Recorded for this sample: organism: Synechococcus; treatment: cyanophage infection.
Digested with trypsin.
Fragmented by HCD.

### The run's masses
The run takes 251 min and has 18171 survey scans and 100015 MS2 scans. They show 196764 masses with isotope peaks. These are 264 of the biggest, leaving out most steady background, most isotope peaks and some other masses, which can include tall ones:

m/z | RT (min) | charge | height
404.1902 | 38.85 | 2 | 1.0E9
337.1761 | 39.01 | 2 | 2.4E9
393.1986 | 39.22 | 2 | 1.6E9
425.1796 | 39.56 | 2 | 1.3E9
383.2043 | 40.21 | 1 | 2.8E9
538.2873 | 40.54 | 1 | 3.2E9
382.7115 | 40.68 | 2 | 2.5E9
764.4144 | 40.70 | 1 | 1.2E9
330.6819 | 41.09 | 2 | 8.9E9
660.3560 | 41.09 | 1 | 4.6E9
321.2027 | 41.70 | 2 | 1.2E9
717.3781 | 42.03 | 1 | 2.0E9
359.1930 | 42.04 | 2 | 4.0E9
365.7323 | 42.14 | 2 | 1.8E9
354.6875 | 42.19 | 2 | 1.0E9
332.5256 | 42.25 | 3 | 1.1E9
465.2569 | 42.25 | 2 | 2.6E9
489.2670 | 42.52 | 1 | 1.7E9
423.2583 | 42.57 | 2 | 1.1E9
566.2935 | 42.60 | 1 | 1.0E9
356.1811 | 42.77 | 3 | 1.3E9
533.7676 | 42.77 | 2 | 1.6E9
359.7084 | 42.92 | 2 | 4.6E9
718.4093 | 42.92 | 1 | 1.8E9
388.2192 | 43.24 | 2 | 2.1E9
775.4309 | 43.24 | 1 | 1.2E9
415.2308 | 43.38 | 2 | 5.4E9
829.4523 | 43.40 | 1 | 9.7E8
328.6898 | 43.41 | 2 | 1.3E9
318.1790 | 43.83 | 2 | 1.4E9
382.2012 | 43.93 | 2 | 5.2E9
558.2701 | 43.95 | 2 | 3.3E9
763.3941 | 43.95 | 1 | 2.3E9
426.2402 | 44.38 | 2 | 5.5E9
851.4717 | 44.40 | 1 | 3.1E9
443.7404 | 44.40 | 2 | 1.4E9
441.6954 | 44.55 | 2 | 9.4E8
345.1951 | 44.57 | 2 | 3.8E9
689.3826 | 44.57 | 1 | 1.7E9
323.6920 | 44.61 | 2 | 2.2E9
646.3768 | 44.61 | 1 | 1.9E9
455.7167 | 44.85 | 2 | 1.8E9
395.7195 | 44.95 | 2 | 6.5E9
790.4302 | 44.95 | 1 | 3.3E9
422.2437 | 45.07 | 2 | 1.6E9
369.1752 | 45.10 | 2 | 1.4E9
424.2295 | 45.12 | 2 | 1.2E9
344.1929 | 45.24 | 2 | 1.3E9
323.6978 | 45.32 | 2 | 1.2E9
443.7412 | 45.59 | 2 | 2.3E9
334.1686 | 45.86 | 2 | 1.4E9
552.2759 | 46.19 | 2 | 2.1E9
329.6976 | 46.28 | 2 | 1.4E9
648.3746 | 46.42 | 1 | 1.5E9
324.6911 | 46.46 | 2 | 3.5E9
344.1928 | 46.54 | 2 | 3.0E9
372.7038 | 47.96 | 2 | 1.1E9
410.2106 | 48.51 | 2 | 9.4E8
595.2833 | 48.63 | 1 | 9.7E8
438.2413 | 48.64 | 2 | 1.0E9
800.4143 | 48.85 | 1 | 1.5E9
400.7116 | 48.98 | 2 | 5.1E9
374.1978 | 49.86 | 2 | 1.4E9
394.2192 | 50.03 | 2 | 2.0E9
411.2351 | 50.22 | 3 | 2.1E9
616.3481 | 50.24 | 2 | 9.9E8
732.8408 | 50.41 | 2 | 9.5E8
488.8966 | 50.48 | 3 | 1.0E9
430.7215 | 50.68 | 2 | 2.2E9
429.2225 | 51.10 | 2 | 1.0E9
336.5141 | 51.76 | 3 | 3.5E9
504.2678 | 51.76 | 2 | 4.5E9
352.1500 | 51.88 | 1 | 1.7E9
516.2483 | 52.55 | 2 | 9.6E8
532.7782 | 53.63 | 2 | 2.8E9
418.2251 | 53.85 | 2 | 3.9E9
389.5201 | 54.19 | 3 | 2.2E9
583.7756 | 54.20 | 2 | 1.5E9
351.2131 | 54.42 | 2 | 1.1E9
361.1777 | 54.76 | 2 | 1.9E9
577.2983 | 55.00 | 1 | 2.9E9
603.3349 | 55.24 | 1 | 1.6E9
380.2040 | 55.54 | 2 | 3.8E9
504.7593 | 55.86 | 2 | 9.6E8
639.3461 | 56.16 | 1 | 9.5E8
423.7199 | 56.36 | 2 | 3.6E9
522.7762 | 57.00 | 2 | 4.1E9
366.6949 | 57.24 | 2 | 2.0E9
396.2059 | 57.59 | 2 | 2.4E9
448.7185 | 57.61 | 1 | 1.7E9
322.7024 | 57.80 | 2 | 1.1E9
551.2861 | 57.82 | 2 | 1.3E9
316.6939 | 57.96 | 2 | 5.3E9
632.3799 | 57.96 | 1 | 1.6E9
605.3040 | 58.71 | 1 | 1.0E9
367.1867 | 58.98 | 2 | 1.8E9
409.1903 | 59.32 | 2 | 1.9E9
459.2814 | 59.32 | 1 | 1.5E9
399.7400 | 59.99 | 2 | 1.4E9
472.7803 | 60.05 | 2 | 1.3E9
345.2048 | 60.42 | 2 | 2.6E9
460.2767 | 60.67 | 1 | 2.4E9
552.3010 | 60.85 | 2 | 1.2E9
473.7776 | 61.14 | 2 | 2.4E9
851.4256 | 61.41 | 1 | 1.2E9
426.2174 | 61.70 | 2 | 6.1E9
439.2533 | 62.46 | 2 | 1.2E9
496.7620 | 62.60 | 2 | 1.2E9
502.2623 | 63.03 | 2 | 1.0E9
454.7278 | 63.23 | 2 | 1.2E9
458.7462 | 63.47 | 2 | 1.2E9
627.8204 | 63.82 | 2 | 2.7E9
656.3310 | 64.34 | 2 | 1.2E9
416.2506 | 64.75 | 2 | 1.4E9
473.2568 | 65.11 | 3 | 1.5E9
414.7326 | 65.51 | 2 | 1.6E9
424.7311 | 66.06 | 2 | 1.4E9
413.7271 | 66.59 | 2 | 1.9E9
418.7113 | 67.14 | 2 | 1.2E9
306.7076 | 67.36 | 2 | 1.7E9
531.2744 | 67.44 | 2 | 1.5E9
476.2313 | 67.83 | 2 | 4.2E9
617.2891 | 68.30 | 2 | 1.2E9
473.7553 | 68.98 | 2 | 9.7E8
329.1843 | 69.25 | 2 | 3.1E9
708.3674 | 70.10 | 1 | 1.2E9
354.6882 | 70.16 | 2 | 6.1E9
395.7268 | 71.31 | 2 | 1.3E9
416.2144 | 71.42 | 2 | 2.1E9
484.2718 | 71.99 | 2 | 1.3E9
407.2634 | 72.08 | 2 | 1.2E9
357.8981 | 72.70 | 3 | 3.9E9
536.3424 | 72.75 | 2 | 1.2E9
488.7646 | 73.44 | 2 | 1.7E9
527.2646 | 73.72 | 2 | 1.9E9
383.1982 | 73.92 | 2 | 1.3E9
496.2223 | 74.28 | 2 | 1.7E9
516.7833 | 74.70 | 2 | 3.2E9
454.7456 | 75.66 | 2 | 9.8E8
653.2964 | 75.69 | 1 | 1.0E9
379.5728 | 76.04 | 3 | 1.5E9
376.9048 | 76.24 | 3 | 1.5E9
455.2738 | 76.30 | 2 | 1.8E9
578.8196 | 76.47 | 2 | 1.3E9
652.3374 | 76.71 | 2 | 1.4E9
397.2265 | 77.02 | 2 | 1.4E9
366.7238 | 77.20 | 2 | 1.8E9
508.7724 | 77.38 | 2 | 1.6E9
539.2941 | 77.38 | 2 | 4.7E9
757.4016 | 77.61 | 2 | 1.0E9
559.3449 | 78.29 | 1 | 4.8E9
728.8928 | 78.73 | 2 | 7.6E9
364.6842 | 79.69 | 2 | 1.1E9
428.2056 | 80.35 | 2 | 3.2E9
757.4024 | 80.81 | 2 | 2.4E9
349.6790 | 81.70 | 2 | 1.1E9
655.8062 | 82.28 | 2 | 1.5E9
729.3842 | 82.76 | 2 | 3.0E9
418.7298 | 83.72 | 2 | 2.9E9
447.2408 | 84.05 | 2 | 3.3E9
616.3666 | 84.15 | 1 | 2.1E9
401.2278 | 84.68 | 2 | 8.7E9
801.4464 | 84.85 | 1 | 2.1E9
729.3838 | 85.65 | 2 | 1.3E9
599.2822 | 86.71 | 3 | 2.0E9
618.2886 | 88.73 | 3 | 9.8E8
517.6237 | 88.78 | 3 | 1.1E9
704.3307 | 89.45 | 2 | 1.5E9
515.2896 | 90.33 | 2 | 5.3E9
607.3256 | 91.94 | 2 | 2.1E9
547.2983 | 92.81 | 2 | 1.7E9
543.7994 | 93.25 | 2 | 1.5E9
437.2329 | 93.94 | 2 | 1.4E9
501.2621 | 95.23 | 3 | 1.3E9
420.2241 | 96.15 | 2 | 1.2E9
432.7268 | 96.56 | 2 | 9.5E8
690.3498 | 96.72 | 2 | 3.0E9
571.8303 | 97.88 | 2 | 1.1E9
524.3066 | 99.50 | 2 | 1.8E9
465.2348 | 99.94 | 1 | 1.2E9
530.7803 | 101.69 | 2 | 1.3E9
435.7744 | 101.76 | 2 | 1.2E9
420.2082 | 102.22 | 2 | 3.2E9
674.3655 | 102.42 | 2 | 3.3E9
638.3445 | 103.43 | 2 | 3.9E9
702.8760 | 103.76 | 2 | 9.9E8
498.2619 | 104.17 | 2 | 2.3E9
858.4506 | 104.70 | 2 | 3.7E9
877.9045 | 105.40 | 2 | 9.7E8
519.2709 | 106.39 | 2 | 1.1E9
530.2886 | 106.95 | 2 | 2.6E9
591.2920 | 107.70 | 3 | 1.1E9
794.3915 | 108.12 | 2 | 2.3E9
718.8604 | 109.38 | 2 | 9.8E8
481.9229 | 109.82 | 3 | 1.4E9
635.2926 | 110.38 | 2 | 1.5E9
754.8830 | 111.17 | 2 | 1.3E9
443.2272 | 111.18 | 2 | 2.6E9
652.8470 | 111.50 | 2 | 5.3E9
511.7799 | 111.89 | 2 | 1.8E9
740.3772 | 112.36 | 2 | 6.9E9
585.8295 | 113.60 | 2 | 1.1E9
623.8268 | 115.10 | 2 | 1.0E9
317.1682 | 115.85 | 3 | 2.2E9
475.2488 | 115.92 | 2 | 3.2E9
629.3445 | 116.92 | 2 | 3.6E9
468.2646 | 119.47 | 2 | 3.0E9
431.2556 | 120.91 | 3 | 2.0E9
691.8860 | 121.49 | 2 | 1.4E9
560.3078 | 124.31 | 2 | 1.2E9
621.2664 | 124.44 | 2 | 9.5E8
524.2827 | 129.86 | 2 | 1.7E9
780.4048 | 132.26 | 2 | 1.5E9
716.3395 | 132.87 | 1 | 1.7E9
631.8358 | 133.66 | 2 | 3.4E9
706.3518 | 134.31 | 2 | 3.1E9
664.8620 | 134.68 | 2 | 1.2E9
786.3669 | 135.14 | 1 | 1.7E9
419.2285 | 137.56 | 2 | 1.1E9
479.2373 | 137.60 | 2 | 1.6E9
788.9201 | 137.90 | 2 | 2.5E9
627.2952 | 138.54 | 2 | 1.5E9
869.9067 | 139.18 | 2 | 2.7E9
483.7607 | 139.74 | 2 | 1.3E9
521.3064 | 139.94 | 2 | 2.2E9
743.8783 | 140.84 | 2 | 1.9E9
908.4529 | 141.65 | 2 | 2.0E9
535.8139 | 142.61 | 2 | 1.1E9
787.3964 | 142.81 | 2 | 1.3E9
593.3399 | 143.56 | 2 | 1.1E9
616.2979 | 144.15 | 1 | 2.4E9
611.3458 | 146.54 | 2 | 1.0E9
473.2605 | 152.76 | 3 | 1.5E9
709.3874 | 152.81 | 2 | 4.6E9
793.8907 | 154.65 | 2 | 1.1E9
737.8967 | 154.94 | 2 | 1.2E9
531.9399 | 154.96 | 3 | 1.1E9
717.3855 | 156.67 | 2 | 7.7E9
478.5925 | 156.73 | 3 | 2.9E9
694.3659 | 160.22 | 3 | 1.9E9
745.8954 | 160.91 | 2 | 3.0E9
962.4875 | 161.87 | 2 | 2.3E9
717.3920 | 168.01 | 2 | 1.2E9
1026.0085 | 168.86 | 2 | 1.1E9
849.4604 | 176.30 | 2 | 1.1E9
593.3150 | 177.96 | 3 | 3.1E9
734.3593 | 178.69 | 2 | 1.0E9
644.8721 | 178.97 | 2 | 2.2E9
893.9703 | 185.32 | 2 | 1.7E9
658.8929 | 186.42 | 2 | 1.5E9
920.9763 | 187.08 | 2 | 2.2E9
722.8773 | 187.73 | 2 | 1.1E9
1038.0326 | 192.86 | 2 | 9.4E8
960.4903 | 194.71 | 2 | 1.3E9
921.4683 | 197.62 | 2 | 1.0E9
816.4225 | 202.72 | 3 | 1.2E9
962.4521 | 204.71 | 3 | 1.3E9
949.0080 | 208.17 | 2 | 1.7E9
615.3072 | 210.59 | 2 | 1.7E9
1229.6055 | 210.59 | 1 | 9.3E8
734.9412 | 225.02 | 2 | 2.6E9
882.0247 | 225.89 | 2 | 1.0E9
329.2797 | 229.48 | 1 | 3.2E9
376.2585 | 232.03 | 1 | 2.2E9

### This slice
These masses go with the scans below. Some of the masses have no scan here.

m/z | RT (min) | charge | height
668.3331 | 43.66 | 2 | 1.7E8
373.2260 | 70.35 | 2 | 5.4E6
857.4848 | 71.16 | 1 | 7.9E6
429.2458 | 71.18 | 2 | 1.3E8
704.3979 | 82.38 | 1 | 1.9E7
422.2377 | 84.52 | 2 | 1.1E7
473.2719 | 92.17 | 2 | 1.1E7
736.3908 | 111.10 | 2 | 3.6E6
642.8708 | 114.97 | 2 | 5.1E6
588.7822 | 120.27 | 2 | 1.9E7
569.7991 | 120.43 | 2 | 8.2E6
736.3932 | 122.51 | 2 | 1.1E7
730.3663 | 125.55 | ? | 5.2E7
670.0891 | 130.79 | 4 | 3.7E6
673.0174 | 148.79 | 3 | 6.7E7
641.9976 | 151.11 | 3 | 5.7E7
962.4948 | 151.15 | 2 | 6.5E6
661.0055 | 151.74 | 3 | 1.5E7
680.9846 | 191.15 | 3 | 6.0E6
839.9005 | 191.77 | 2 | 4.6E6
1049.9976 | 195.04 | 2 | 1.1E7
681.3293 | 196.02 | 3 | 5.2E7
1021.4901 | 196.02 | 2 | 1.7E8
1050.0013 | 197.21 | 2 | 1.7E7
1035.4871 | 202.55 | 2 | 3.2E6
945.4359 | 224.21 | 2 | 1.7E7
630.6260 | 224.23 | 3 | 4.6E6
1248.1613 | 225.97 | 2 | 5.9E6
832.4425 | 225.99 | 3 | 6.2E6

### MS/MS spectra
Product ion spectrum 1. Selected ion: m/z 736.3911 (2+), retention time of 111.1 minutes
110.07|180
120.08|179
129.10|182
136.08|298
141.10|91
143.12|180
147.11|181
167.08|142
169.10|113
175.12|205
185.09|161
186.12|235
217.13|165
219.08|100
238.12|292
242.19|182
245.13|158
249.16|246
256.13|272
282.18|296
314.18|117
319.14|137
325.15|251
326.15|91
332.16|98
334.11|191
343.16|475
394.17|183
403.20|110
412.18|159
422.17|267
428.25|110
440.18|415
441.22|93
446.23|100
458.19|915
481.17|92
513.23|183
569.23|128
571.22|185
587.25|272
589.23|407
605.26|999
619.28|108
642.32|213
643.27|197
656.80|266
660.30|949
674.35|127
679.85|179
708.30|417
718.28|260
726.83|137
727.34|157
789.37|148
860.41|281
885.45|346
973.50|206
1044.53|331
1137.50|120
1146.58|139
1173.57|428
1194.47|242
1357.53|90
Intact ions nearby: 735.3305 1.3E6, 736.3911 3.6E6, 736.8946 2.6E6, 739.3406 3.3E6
Putative IDs: {"LK[+57.0215]EALADLDEAAR": "70%", "[+57.0215]-LKEALADLDEAAR": "5%", "something unlisted": "25%"}
Annotation for the first candidate:
m/z 175.12: y1
m/z 282.18: b2-NH3
m/z 428.25: b3
m/z 446.23: y4
m/z 674.35: y6
m/z 679.85: y12(2+)
m/z 789.37: y7
m/z 860.41: y8
m/z 973.50: y9
m/z 1044.53: y10
m/z 1173.57: y11

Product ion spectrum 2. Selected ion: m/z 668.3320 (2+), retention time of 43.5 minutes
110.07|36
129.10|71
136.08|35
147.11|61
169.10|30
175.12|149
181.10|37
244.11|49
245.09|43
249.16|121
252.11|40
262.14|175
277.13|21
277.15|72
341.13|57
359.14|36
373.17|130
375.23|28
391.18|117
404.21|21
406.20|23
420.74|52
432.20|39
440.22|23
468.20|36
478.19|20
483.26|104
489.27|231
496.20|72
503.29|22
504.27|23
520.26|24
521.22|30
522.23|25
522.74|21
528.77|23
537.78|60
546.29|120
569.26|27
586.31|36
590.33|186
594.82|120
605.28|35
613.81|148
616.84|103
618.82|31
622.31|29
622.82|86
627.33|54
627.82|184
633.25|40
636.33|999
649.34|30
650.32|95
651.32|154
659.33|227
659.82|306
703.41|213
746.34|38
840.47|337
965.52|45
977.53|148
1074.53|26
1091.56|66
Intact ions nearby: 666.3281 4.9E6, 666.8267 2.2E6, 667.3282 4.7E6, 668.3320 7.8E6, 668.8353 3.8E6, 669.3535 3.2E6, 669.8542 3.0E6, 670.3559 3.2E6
Putative IDs: {"M[+15.9949]PNHHLSQTVR": "99%"}
Annotation:
m/z 110.07: H immonium
m/z 175.12: y1
m/z 181.10: b2-CH4SO
m/z 245.09: b2
m/z 252.11: internal NH
m/z 341.13: b3-H2O
m/z 359.14: b3
m/z 375.23: y3
m/z 420.74: y7(2+)
m/z 432.20: b4-CH4SO
m/z 468.20: a4
m/z 478.19: b4-H2O
m/z 489.27: y8(2+)
m/z 496.20: b4
m/z 503.29: y4
m/z 522.74: b9-H2O(2+)
m/z 537.78: y9-NH3(2+)
m/z 546.29: y9(2+)
m/z 569.26: b5-CH4SO
m/z 586.31: y10-NH3(2+)
m/z 590.33: y5
m/z 594.82: y10(2+)
m/z 633.25: b5
m/z 636.33: p-CH4SO(2+)
m/z 659.33: p-H2O(2+)
m/z 659.82: p-NH3(2+)
m/z 703.41: y6
m/z 746.34: b6
m/z 840.47: y7
m/z 977.53: y8
m/z 1091.56: y9

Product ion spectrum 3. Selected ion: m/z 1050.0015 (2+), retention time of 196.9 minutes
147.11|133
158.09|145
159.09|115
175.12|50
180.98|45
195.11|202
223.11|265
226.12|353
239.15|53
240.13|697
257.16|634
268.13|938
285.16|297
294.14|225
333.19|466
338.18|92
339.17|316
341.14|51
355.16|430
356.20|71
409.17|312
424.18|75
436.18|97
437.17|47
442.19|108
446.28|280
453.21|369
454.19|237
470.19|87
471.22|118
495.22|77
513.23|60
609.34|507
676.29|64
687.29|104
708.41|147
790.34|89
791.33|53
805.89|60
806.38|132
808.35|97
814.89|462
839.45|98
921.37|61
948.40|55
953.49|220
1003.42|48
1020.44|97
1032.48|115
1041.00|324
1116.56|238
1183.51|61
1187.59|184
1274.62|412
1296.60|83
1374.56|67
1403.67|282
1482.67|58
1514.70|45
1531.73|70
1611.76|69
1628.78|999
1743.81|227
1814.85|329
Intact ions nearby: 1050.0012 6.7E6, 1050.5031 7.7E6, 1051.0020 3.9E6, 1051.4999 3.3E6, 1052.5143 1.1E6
Putative IDs: none found

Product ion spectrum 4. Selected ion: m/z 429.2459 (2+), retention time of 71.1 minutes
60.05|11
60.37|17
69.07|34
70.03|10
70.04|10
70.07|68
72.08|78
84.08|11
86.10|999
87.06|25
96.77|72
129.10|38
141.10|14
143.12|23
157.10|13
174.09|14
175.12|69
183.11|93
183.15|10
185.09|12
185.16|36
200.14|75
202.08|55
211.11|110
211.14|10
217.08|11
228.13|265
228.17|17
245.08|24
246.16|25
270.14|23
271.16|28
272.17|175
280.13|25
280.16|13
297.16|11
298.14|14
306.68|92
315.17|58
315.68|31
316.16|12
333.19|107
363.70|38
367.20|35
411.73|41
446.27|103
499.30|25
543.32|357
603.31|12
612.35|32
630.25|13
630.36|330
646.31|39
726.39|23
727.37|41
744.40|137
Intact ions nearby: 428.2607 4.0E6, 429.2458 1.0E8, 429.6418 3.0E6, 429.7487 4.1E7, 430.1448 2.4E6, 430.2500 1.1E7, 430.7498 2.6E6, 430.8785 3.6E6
Putative IDs: {"INSPISAR": "99%"}
Annotation:
m/z 60.05: S immonium
m/z 70.07: P immonium
m/z 86.10: L/I immonium
m/z 87.06: N immonium
m/z 157.10: internal SP-CO
m/z 174.09: internal NS-CO
m/z 175.12: y1
m/z 183.15: internal PI-CO
m/z 185.09: internal SP
m/z 200.14: a2
m/z 202.08: internal NS
m/z 211.11: b2-NH3
m/z 211.14: internal PI
m/z 228.13: b2
m/z 246.16: y2
m/z 272.17: y5(2+)
m/z 297.16: b3-H2O
m/z 298.14: b3-NH3
m/z 306.68: y6-H2O(2+)
m/z 315.17: b3
m/z 315.68: y6(2+)
m/z 316.16: y3-NH3
m/z 333.19: y3
m/z 363.70: y7-H2O(2+)
m/z 446.27: y4
m/z 543.32: y5
m/z 630.36: y6
m/z 726.39: y7-H2O
m/z 727.37: y7-NH3
m/z 744.40: y7

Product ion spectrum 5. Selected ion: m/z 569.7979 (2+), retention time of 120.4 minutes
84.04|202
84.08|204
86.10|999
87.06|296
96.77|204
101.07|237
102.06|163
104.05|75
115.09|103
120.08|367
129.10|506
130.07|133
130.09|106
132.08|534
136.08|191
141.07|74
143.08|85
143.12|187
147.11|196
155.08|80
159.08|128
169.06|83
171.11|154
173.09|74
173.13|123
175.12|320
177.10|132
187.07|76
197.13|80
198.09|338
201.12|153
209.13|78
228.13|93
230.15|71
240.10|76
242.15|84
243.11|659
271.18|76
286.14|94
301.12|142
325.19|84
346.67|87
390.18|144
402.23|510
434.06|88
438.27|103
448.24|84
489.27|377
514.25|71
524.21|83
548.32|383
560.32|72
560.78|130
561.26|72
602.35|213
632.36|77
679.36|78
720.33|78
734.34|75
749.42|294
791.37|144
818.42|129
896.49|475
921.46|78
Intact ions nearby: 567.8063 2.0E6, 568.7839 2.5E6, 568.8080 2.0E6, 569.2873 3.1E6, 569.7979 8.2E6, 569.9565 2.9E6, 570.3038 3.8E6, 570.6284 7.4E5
Putative IDs: {"[+57.0215]-GQFFISPGTK": "70%", "something unlisted": "30%"}
Annotation:
m/z 84.04: Q-NH3 immonium
m/z 84.08: K-NH3 immonium
m/z 86.10: L/I immonium
m/z 87.06: a1
m/z 101.07: Q immonium
m/z 120.08: F immonium
m/z 129.10: y1-H2O
m/z 130.09: y1-NH3
m/z 141.07: internal GT-H2O
m/z 147.11: y1
m/z 155.08: internal PG
m/z 159.08: internal GT
m/z 173.13: internal IS-CO
m/z 201.12: internal IS
m/z 230.15: y2-H2O
m/z 243.11: b2
m/z 390.18: b3
m/z 402.23: y4
m/z 489.27: y5
m/z 602.35: y6
m/z 720.33: b6-NH3
m/z 749.42: y7
m/z 896.49: y8

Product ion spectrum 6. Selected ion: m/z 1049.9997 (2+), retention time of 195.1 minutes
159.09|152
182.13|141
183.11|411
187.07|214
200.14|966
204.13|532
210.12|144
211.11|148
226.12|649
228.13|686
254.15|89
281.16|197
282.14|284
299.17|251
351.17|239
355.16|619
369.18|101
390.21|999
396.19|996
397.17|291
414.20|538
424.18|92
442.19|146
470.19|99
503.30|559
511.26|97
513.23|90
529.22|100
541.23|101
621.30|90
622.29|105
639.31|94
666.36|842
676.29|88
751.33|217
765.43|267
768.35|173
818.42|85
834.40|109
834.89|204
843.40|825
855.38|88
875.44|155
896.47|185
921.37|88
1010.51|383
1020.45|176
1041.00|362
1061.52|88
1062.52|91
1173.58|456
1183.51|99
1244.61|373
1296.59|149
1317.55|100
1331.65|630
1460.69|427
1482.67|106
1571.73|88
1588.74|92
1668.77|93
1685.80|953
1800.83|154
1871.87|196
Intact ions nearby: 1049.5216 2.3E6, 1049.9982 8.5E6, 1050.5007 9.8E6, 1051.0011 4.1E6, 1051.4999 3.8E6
Putative IDs: none found

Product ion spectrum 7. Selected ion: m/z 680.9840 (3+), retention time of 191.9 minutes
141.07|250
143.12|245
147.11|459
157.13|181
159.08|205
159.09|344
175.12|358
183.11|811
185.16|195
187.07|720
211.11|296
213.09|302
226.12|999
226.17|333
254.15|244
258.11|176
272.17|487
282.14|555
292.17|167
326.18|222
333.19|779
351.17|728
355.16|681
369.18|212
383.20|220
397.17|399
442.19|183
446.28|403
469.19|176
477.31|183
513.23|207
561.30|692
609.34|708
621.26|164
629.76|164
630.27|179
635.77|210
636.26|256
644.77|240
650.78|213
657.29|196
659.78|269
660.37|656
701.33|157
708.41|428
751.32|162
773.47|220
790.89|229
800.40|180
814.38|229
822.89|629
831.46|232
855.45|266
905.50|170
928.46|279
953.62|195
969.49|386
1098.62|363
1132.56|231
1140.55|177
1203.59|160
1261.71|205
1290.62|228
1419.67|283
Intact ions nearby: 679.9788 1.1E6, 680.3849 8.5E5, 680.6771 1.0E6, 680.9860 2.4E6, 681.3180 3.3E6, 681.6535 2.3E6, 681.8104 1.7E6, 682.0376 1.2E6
Putative IDs: {"[-17.0265]-QVADPQESAYNM[+15.9949]VYLWK": "99%"}
Annotation:
m/z 147.11: y1
m/z 159.09: W immonium
m/z 183.11: a2
m/z 211.11: b2
m/z 254.15: a3
m/z 282.14: b3
m/z 333.19: y2
m/z 355.16: internal PQE
m/z 369.18: a4
m/z 397.17: b4
m/z 442.19: internal PQES
m/z 446.28: y3
m/z 513.23: internal PQESA
m/z 609.34: y4
m/z 701.33: y11-H2O(2+)
m/z 708.41: y5
m/z 751.32: b7
m/z 790.89: y13-CH4SO(2+)
m/z 814.38: y13-NH3(2+)
m/z 822.89: y13(2+)
m/z 969.49: y7
m/z 1132.56: y8
m/z 1203.59: y9
m/z 1290.62: y10
m/z 1419.67: y11

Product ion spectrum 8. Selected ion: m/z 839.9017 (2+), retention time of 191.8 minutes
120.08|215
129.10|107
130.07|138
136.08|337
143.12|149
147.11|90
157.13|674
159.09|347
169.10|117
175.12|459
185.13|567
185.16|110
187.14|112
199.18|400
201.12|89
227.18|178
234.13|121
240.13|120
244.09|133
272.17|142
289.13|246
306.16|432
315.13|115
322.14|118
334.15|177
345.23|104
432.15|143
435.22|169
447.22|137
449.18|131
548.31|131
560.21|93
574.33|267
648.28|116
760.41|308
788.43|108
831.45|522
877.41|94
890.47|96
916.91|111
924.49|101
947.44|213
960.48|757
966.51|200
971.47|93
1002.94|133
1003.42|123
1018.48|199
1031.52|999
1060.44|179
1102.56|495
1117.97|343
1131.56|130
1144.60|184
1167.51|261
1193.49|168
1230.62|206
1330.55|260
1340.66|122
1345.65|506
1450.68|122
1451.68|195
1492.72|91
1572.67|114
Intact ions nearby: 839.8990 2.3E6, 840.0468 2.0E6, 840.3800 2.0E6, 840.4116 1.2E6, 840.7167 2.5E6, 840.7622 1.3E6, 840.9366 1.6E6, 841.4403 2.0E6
Putative IDs: {"WFDQAAEAWTQAVR": "99%"}
Annotation:
m/z 120.08: F immonium
m/z 159.09: W immonium
m/z 175.12: y1
m/z 244.09: internal DQ
m/z 306.16: a2
m/z 315.13: internal DQA
m/z 334.15: b2
m/z 345.23: y3
m/z 449.18: b3
m/z 560.21: b4-NH3
m/z 574.33: y5
m/z 648.28: b5
m/z 760.41: y6
m/z 831.45: y7
m/z 960.48: y8
m/z 1031.52: y9
m/z 1102.56: y10
m/z 1230.62: y11
m/z 1345.65: y12
m/z 1492.72: y13

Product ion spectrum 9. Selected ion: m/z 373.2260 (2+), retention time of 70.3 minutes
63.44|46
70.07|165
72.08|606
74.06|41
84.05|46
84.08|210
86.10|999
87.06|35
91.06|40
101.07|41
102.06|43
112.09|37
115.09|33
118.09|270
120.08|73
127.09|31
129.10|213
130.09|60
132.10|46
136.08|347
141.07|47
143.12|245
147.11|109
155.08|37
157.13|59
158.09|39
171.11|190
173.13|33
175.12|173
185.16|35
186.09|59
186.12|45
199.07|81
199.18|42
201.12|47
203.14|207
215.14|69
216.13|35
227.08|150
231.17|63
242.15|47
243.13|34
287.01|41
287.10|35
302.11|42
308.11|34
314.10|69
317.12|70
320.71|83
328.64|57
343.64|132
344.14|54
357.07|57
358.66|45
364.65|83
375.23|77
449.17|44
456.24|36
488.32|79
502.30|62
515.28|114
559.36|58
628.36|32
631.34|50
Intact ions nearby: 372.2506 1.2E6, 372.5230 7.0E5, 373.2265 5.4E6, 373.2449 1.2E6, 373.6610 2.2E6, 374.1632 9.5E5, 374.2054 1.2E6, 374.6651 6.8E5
Putative IDs: {"GGAALSIR selected as M+1": "30%", "something unlisted": "70%"}
Annotation:
m/z 86.10: L/I immonium
m/z 87.06: a2
m/z 112.09: R-NH3 immonium
m/z 158.09: a3
m/z 175.12: y1
m/z 186.09: b3
m/z 375.23: y3
m/z 488.32: y4
m/z 559.36: y5

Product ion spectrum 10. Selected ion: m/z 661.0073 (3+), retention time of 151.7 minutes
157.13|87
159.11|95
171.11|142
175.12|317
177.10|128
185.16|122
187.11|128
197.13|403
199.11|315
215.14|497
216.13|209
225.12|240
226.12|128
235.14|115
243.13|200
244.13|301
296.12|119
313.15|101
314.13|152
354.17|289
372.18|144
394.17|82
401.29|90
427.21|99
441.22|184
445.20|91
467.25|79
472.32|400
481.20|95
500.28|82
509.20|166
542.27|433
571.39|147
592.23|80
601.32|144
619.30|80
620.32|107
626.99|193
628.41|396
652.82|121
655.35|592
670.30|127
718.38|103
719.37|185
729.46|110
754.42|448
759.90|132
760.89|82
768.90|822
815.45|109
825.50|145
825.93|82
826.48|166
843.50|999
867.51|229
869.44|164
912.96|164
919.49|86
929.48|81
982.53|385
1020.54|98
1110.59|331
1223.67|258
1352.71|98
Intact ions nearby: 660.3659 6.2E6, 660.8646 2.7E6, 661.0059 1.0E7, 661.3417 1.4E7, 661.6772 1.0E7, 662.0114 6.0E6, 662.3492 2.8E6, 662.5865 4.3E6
Putative IDs: {"[+57.0215]-VSSNPSELQDLVLTHER": "85%", "something unlisted": "15%"}
Annotation:
m/z 175.12: y1
m/z 197.13: internal LT-H2O
m/z 215.14: internal LT
m/z 216.13: a2
m/z 225.12: internal EL-H2O
m/z 226.12: b2-H2O
m/z 243.13: internal EL
m/z 244.13: b2
m/z 296.12: internal PSE-H2O
m/z 313.15: b3-H2O
m/z 314.13: internal PSE
m/z 441.22: y3
m/z 445.20: b4
m/z 542.27: y4
m/z 655.35: y5
m/z 670.30: internal PSELQD
m/z 754.42: y6
m/z 759.90: y13-H2O(2+)
m/z 768.90: y13(2+)
m/z 825.93: y14(2+)
m/z 867.51: y7
m/z 869.44: y15(2+)
m/z 912.96: y16(2+)
m/z 982.53: y8
m/z 1110.59: y9
m/z 1223.67: y10
m/z 1352.71: y11

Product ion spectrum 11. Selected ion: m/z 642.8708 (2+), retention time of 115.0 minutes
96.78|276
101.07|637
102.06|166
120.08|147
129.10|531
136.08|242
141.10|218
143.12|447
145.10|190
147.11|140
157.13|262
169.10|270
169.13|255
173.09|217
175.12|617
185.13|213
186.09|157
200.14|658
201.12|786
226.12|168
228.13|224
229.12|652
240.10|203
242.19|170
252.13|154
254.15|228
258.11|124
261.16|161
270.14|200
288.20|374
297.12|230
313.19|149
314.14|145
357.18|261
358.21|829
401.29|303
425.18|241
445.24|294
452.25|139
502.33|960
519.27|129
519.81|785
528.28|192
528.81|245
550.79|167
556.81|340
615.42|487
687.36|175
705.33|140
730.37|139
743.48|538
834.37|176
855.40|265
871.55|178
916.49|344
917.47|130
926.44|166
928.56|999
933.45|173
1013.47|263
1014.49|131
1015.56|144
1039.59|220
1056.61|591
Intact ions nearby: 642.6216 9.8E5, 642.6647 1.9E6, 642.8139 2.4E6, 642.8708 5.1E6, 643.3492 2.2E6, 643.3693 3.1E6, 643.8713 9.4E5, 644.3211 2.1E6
Putative IDs: {"VEQGQQITLLR": "90%"}
Annotation:
m/z 101.07: Q immonium
m/z 102.06: E immonium
m/z 175.12: y1
m/z 186.09: internal QG
m/z 201.12: a2
m/z 229.12: b2
m/z 240.10: internal EQ-H2O
m/z 258.11: internal EQ
m/z 288.20: y2
m/z 314.14: internal QGQ
m/z 357.18: b3
m/z 401.29: y3
m/z 502.33: y4
m/z 519.81: y9-H2O(2+)
m/z 528.81: y9(2+)
m/z 615.42: y5
m/z 743.48: y6
m/z 928.56: y8
m/z 1039.59: y9-NH3
m/z 1056.61: y9

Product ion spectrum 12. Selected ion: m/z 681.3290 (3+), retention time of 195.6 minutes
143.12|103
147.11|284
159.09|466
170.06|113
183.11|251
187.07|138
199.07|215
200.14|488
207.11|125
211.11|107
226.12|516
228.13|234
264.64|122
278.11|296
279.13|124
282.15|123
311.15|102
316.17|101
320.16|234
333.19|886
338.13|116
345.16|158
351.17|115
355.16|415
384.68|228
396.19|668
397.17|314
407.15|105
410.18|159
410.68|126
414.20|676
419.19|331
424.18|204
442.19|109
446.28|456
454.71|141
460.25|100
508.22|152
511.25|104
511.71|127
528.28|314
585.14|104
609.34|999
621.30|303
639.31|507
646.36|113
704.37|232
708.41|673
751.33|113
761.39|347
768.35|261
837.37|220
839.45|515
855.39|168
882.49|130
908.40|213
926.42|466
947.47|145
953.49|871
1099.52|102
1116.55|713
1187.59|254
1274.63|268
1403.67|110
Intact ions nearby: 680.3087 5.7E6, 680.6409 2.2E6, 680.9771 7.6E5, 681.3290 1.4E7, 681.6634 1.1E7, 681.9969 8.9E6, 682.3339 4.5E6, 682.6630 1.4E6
Compared with scan 7, this peptide measures about 1.03 Da heavier. The peaks in common include that scan's y1, y2, y3, y4 and y5.
Putative IDs: {"QVADPQESAYNMVYLWK": "99%"}
Annotation:
m/z 147.11: y1
m/z 159.09: W immonium
m/z 187.07: internal AD
m/z 200.14: a2
m/z 211.11: b2-NH3
m/z 226.12: internal PQ
m/z 228.13: b2
m/z 278.11: internal YN
m/z 282.15: b3-NH3
m/z 316.17: y2-NH3
m/z 333.19: y2
m/z 345.16: internal NMV
m/z 355.16: internal PQE
m/z 396.19: b4-H2O
m/z 397.17: b4-NH3
m/z 414.20: b4
m/z 442.19: internal PQES
m/z 446.28: y3
m/z 511.25: b5
m/z 609.34: y4
m/z 621.30: b6-H2O
m/z 639.31: b6
m/z 708.41: y5
m/z 751.33: b7-NH3
m/z 768.35: b7
m/z 837.37: b8-H2O
m/z 839.45: y6
m/z 855.39: b8
m/z 908.40: b9-H2O
m/z 926.42: b9
m/z 953.49: y7
m/z 1099.52: y8-NH3
m/z 1116.55: y8
m/z 1187.59: y9
m/z 1274.63: y10
m/z 1403.67: y11

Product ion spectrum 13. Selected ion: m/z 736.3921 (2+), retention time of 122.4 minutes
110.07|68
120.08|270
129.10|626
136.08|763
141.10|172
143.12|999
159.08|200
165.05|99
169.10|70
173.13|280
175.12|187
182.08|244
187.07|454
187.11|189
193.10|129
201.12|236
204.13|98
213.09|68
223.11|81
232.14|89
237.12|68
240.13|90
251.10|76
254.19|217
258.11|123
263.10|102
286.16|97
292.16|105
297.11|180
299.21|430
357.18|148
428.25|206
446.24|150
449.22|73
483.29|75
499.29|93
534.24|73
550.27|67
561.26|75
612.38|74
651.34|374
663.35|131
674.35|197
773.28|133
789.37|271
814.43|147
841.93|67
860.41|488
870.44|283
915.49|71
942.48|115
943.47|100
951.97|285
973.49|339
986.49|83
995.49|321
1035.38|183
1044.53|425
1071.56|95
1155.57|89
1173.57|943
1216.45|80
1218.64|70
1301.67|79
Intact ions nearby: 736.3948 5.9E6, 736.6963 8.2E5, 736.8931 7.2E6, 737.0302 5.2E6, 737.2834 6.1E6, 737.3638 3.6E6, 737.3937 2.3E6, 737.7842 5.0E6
Putative IDs: {"[+57.0215]-LKEALADLDEAAR": "85%", "something unlisted": "15%"}
Annotation:
m/z 143.12: a1
m/z 159.08: internal AD-CO
m/z 175.12: y1
m/z 187.07: internal AD
m/z 299.21: b2
m/z 428.25: b3
m/z 446.24: y4
m/z 499.29: b4
m/z 561.26: y5
m/z 651.34: y12(2+)
m/z 674.35: y6
m/z 789.37: y7
m/z 860.41: y8
m/z 973.49: y9
m/z 1044.53: y10
m/z 1173.57: y11
m/z 1301.67: y12

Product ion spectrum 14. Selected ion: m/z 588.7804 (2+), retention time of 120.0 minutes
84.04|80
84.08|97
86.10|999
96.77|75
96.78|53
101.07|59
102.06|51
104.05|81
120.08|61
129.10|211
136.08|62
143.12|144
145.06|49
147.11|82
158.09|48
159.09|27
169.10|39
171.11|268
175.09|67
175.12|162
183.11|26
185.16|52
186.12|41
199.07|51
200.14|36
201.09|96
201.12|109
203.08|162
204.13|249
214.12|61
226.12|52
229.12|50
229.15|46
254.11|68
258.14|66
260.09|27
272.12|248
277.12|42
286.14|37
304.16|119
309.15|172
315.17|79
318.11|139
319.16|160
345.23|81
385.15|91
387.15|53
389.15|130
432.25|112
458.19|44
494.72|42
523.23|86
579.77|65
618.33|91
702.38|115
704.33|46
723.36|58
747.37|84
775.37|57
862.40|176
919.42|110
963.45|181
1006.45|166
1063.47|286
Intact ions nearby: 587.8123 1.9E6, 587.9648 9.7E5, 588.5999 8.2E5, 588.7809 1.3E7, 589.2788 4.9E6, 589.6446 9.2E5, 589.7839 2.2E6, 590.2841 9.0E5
Putative IDs: {"LGSGDEWLDGK": "99%"}
Annotation:
m/z 84.04: E-H2O immonium
m/z 84.08: K-NH3 immonium
m/z 86.10: L/I immonium
m/z 102.06: E immonium
m/z 129.10: y1-H2O
m/z 143.12: a2
m/z 145.06: internal GS
m/z 147.11: y1
m/z 159.09: W immonium
m/z 171.11: b2
m/z 186.12: y2-H2O
m/z 201.12: internal LD-CO
m/z 204.13: y2
m/z 229.12: internal LD
m/z 258.14: b3
m/z 260.09: internal SGD
m/z 286.14: internal LDG
m/z 315.17: b4
m/z 319.16: y3
m/z 432.25: y4
m/z 494.72: y9-H2O(2+)
m/z 523.23: y10-H2O(2+)
m/z 579.77: p-H2O(2+)
m/z 618.33: y5
m/z 747.37: y6
m/z 919.42: y8
m/z 1006.45: y9
m/z 1063.47: y10

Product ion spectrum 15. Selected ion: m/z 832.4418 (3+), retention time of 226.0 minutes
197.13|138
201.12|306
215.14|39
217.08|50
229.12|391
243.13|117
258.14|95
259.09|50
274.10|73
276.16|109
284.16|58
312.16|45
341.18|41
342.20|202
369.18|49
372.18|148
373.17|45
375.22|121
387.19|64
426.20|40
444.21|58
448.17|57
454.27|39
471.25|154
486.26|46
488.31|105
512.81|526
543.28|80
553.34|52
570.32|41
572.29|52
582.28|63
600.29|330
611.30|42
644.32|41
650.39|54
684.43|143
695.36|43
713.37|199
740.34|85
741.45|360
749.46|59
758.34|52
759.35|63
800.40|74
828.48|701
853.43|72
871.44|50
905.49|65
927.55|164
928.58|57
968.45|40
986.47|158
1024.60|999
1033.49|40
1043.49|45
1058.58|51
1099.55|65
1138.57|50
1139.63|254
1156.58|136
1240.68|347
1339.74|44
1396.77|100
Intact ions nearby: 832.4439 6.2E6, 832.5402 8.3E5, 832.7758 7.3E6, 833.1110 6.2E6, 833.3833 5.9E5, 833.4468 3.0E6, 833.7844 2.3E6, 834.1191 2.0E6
Putative IDs: {"DLLEEISADLGVTDPVSGPVLVEK": "99%"}
Annotation:
m/z 197.13: internal PV
m/z 201.12: a2
m/z 215.14: internal LE-CO
m/z 217.08: internal TD
m/z 229.12: b2
m/z 243.13: internal LE
m/z 258.14: y2-H2O
m/z 259.09: internal EE
m/z 274.10: internal SAD
m/z 276.16: y2
m/z 284.16: internal PVS
m/z 312.16: internal DPV
m/z 341.18: internal PVSG
m/z 342.20: b3
m/z 372.18: internal LEE
m/z 373.17: internal GVTD
m/z 375.22: y3
m/z 387.19: internal ISAD
m/z 471.25: b4
m/z 488.31: y4
m/z 512.81: y10(2+)
m/z 570.32: y11(2+)
m/z 572.29: a5
m/z 582.28: b5-H2O
m/z 600.29: b5
m/z 684.43: y6
m/z 695.36: b6-H2O
m/z 713.37: b6
m/z 741.45: y7
m/z 800.40: b7
m/z 828.48: y8
m/z 853.43: b8-H2O
m/z 871.44: b8
m/z 927.55: y9
m/z 968.45: b9-H2O
m/z 986.47: b9
m/z 1024.60: y10
m/z 1099.55: b10
m/z 1138.57: b11-H2O
m/z 1139.63: y11
m/z 1156.58: b11
m/z 1240.68: y12
m/z 1339.74: y13
m/z 1396.77: y14

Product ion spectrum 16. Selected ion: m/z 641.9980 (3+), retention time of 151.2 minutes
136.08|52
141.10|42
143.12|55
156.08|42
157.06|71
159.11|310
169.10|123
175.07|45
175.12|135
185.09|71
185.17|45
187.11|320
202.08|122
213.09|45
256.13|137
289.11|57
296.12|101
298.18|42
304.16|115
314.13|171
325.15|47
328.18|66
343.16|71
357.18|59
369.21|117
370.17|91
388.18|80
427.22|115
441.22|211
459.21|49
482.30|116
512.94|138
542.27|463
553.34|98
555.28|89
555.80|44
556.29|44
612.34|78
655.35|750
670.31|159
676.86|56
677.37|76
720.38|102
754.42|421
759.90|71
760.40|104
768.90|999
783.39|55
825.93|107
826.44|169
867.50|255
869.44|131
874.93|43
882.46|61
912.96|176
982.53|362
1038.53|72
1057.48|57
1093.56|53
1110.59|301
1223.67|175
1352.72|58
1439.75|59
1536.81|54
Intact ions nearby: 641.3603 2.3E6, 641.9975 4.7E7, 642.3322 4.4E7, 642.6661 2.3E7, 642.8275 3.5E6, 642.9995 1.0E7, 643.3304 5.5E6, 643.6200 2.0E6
Against scan 10, the neutral mass is about 57.03 Da lighter. Shared peaks include scan 10's y8, y9, y10, y11, y13(2+), y14(2+), y15(2+) and y16(2+). Shifted by that mass: scan 10's b2 to 187.11, b4 to 388.18.
Putative IDs: {"VSSNPSELQDLVLTHER": "99%"}
Annotation:
m/z 157.06: internal SS-H2O
m/z 159.11: a2
m/z 169.10: b2-H2O
m/z 175.07: internal SS
m/z 175.12: y1
m/z 185.09: internal PS
m/z 187.11: b2
m/z 202.08: internal SN
m/z 256.13: b3-H2O
m/z 289.11: internal SSN
m/z 296.12: internal PSE-H2O
m/z 304.16: y2
m/z 314.13: internal PSE
m/z 328.18: y5(2+)
m/z 357.18: internal LQD
m/z 370.17: b4-H2O
m/z 388.18: b4
m/z 427.22: internal PSEL
m/z 441.22: y3
m/z 542.27: y4
m/z 555.28: internal PSELQ
m/z 555.80: y9(2+)
m/z 612.34: y10(2+)
m/z 655.35: y5
m/z 670.31: internal PSELQD
m/z 676.86: y11(2+)
m/z 720.38: y12(2+)
m/z 754.42: y6
m/z 759.90: y13-H2O(2+)
m/z 760.40: y13-H2O(2+) 13C
m/z 768.90: y13(2+)
m/z 825.93: y14(2+)
m/z 826.44: y14(2+) 13C
m/z 867.50: y7
m/z 869.44: y15(2+)
m/z 912.96: y16(2+)
m/z 982.53: y8
m/z 1057.48: b10
m/z 1093.56: y9-NH3
m/z 1110.59: y9
m/z 1223.67: y10
m/z 1352.72: y11
m/z 1439.75: y12
m/z 1536.81: y13

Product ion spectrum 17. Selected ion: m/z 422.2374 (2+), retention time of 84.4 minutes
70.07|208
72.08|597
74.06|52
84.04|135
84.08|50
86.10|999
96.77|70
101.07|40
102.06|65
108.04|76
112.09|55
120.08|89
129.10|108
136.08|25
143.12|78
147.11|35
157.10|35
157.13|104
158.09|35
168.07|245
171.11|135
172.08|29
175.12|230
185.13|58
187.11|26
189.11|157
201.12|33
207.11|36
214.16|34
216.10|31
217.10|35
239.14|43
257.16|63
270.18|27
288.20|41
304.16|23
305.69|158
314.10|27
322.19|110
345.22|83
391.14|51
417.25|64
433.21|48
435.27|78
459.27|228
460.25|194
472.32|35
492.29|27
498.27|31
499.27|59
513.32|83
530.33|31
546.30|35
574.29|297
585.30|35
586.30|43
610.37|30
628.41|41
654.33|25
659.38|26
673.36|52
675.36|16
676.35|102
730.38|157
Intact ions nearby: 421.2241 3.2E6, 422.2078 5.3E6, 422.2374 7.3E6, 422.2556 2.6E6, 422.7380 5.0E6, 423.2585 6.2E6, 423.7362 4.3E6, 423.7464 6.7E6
Putative IDs: {"LGVDGGLGR": "99%"}
Annotation:
m/z 72.08: V immonium
m/z 86.10: L/I immonium
m/z 112.09: R-NH3 immonium
m/z 129.10: internal GV-CO
m/z 143.12: a2
m/z 157.10: internal GV
m/z 158.09: y1-NH3
m/z 171.11: b2
m/z 175.12: y1
m/z 270.18: b3
m/z 345.22: y3
m/z 459.27: y5
m/z 574.29: y6
m/z 673.36: y7
m/z 730.38: y8

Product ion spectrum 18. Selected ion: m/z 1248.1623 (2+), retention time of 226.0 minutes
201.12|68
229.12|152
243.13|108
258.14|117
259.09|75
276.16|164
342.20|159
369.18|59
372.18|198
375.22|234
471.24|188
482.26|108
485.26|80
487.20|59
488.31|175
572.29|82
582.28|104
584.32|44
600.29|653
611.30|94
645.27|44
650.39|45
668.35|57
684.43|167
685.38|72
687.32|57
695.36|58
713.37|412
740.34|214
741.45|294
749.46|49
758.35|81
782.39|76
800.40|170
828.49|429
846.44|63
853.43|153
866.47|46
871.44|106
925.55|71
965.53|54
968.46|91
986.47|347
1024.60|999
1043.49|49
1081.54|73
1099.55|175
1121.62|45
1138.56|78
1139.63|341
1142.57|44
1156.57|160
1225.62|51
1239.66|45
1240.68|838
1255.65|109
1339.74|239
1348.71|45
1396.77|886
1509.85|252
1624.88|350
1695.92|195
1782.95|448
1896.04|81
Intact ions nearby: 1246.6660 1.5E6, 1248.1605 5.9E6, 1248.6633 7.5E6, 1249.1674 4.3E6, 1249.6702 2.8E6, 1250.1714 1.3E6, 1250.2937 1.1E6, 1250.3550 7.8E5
The same neutral mass as scan 15, in a different charge state and at about the same time. Recurring here: that scan's y6, y7, y8, y10, y11, y12, y13 and y14.
Putative IDs: {"DLLEEISADLGVTDPVSGPVLVEK": "99%"}
Annotation:
m/z 201.12: a2
m/z 229.12: b2
m/z 243.13: internal LE
m/z 258.14: y2-H2O
m/z 259.09: internal EE
m/z 276.16: y2
m/z 342.20: b3
m/z 372.18: internal LEE
m/z 375.22: y3
m/z 471.24: b4
m/z 485.26: internal LLEE
m/z 488.31: y4
m/z 572.29: a5
m/z 582.28: b5-H2O
m/z 600.29: b5
m/z 684.43: y6
m/z 685.38: a6
m/z 695.36: b6-H2O
m/z 713.37: b6
m/z 741.45: y7
m/z 782.39: b7-H2O
m/z 800.40: b7
m/z 828.49: y8
m/z 853.43: b8-H2O
m/z 871.44: b8
m/z 968.46: b9-H2O
m/z 986.47: b9
m/z 1024.60: y10
m/z 1081.54: b10-H2O
m/z 1099.55: b10
m/z 1121.62: y11-H2O
m/z 1138.56: b11-H2O
m/z 1139.63: y11
m/z 1156.57: b11
m/z 1240.68: y12
m/z 1255.65: b12
m/z 1339.74: y13
m/z 1396.77: y14
m/z 1509.85: y15
m/z 1624.88: y16
m/z 1695.92: y17
m/z 1782.95: y18
m/z 1896.04: y19

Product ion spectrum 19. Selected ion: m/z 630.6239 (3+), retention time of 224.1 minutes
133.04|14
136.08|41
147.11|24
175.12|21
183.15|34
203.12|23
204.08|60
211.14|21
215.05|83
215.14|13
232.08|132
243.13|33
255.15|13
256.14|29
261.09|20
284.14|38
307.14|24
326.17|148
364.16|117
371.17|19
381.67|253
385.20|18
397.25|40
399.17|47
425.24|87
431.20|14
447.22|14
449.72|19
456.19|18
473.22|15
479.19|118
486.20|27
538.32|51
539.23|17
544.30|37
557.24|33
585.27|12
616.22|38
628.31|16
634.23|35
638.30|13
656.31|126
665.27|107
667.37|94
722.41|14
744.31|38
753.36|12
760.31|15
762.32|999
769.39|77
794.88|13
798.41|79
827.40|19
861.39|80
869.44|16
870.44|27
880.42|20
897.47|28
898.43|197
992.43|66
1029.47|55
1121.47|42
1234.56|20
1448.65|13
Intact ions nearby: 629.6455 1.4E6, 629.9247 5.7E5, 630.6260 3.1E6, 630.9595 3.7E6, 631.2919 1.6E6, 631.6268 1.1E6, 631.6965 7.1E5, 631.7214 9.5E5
Putative IDs: {"AC[+57.0215]PLDVLEMVPWDGC[+57.0215]K": "99%"}
Annotation:
m/z 133.04: C(cam) immonium
m/z 147.11: y1
m/z 183.15: internal PL-CO
m/z 204.08: a2
m/z 211.14: internal PL
m/z 215.14: internal LE-CO
m/z 232.08: b2
m/z 243.13: internal LE
m/z 256.14: internal PW-CO
m/z 261.09: internal EM
m/z 284.14: internal PW
m/z 307.14: y2
m/z 326.17: internal PLD
m/z 364.16: y3
m/z 371.17: internal C[+57.0215]PL
m/z 381.67: y6(2+)
m/z 399.17: internal PWD
m/z 425.24: internal PLDV
m/z 431.20: y7(2+)
m/z 456.19: internal PWDG
m/z 479.19: y4
m/z 486.20: internal C[+57.0215]PLD
m/z 538.32: internal PLDVL
m/z 539.23: b5-H2O
m/z 557.24: b5
m/z 616.22: internal PWDGC[+57.0215]
m/z 628.31: a6
m/z 638.30: b6-H2O
m/z 656.31: b6
m/z 665.27: y5
m/z 667.37: internal PLDVLE
m/z 744.31: y6-H2O
m/z 762.32: y6
m/z 769.39: b7
m/z 861.39: y7
m/z 870.44: a8
m/z 880.42: b8-H2O
m/z 898.43: b8
m/z 992.43: y8
m/z 1029.47: b9
m/z 1121.47: y9
m/z 1234.56: y10
m/z 1448.65: y12

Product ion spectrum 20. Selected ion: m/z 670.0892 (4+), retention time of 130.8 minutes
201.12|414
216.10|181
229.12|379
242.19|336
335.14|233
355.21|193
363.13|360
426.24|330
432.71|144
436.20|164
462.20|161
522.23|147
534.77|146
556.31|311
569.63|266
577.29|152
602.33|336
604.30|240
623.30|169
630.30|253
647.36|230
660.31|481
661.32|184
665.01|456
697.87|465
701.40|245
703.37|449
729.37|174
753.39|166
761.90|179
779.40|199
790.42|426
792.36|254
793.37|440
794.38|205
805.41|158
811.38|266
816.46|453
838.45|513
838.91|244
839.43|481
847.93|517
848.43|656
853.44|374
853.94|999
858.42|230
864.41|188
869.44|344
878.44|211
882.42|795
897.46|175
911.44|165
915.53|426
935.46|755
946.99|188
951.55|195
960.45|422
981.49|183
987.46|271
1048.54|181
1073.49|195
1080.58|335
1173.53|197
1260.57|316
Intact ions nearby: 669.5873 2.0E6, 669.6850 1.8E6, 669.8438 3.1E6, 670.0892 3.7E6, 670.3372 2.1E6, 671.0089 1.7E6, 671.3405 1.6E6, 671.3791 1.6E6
Putative IDs: {"KTETYSTAVDGQTNVEIHVLQGER selected as M+2": "99%"}
Annotation:
m/z 432.71: b8-H2O(2+)
m/z 602.33: y5
m/z 623.30: b5
m/z 647.36: y11(2+)
m/z 697.87: y12(2+)
m/z 701.40: y6
m/z 753.39: y13-NH3(2+)
m/z 761.90: y13(2+)
m/z 790.42: y14(2+)
m/z 793.37: b7-H2O
m/z 811.38: b7
m/z 838.45: y7
m/z 847.93: y15(2+)
m/z 848.43: y15(2+) 13C
m/z 864.41: b8-H2O
m/z 882.42: b8
m/z 897.46: y16(2+)
m/z 951.55: y8
m/z 981.49: b9
m/z 1080.58: y9

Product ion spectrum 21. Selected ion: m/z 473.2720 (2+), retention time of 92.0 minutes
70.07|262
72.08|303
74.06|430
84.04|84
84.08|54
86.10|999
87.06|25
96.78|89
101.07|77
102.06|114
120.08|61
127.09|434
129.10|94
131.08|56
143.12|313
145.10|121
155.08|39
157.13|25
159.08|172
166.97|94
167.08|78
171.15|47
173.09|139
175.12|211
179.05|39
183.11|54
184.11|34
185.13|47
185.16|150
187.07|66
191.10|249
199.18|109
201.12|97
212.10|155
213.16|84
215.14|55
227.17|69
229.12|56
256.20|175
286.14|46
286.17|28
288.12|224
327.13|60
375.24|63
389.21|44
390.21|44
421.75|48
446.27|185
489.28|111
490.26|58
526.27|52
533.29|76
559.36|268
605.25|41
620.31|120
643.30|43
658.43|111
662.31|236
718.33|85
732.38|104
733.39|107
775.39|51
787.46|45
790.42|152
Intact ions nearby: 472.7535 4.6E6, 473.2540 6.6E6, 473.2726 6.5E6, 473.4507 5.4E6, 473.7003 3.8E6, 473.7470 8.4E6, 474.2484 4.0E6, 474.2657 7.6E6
Putative IDs: not identified

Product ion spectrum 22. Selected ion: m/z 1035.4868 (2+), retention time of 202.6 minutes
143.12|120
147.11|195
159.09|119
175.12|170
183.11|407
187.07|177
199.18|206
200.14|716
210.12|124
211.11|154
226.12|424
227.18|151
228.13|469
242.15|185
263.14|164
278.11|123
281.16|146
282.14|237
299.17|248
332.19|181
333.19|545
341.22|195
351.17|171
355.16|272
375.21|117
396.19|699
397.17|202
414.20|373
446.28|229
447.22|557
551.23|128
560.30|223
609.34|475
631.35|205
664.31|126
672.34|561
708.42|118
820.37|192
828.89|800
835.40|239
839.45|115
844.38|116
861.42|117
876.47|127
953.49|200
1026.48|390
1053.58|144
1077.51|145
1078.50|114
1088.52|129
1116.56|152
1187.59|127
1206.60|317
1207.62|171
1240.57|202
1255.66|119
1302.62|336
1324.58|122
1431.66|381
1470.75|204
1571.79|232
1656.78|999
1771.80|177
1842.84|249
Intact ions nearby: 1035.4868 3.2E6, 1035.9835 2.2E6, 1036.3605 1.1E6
Against scan 12, this peptide measures about 27.99 Da heavier. The peaks in common include scan 12's y1, y2, y3, y4, y6, y7, y8 and y9. Shifted by that mass: scan 12's y10 to 1302.62, y11 to 1431.66.
Putative IDs: {"QVADPQES[+27.9949]AYNMVYLWK": "90%"}
Annotation:
m/z 147.11: y1
m/z 159.09: W immonium
m/z 187.07: internal AD
m/z 200.14: a2
m/z 210.12: b2-H2O
m/z 211.11: b2-NH3
m/z 226.12: internal PQ
m/z 228.13: b2
m/z 263.14: internal VY
m/z 278.11: internal YN
m/z 281.16: b3-H2O
m/z 282.14: b3-NH3
m/z 299.17: b3
m/z 333.19: y2
m/z 355.16: internal PQE
m/z 396.19: b4-H2O
m/z 397.17: b4-NH3
m/z 414.20: b4
m/z 446.28: y3
m/z 609.34: y4
m/z 820.37: y13-NH3(2+)
m/z 828.89: y13(2+)
m/z 839.45: y6
m/z 953.49: y7
m/z 1026.48: p-H2O(2+)
m/z 1116.56: y8
m/z 1187.59: y9
m/z 1302.62: y10
m/z 1431.66: y11
m/z 1656.78: y13
m/z 1771.80: y14
m/z 1842.84: y15

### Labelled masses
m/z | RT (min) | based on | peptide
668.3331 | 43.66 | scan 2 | M[+15.9949]PNHHLSQTVR
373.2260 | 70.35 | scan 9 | GGAALSIR selected as M+1 (only a guess)
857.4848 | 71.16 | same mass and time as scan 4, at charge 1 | INSPISAR
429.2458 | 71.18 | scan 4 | INSPISAR
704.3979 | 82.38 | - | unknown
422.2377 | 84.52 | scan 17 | LGVDGGLGR
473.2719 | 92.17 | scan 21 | unknown
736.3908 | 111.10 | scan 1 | LK[+57.0215]EALADLDEAAR (uncertain)
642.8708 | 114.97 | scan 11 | VEQGQQITLLR
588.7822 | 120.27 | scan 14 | LGSGDEWLDGK
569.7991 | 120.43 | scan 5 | [+57.0215]-GQFFISPGTK (uncertain)
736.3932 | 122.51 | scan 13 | [+57.0215]-LKEALADLDEAAR
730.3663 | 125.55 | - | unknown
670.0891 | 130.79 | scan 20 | KTETYSTAVDGQTNVEIHVLQGER selected as M+2
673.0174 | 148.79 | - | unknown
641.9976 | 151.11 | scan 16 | VSSNPSELQDLVLTHER
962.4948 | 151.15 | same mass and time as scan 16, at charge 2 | VSSNPSELQDLVLTHER
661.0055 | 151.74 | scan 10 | [+57.0215]-VSSNPSELQDLVLTHER
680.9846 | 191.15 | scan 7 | [-17.0265]-QVADPQESAYNM[+15.9949]VYLWK
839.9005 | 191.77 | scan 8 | WFDQAAEAWTQAVR
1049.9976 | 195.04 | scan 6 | unknown
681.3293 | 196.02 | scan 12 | QVADPQESAYNMVYLWK
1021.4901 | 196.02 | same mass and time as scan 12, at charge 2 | QVADPQESAYNMVYLWK
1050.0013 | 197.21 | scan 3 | unknown
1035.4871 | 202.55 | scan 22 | QVADPQES[+27.9949]AYNMVYLWK
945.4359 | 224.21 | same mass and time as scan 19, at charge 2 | AC[+57.0215]PLDVLEMVPWDGC[+57.0215]K
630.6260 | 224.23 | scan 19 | AC[+57.0215]PLDVLEMVPWDGC[+57.0215]K
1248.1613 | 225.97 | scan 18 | DLLEEISADLGVTDPVSGPVLVEK
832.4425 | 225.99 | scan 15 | DLLEEISADLGVTDPVSGPVLVEK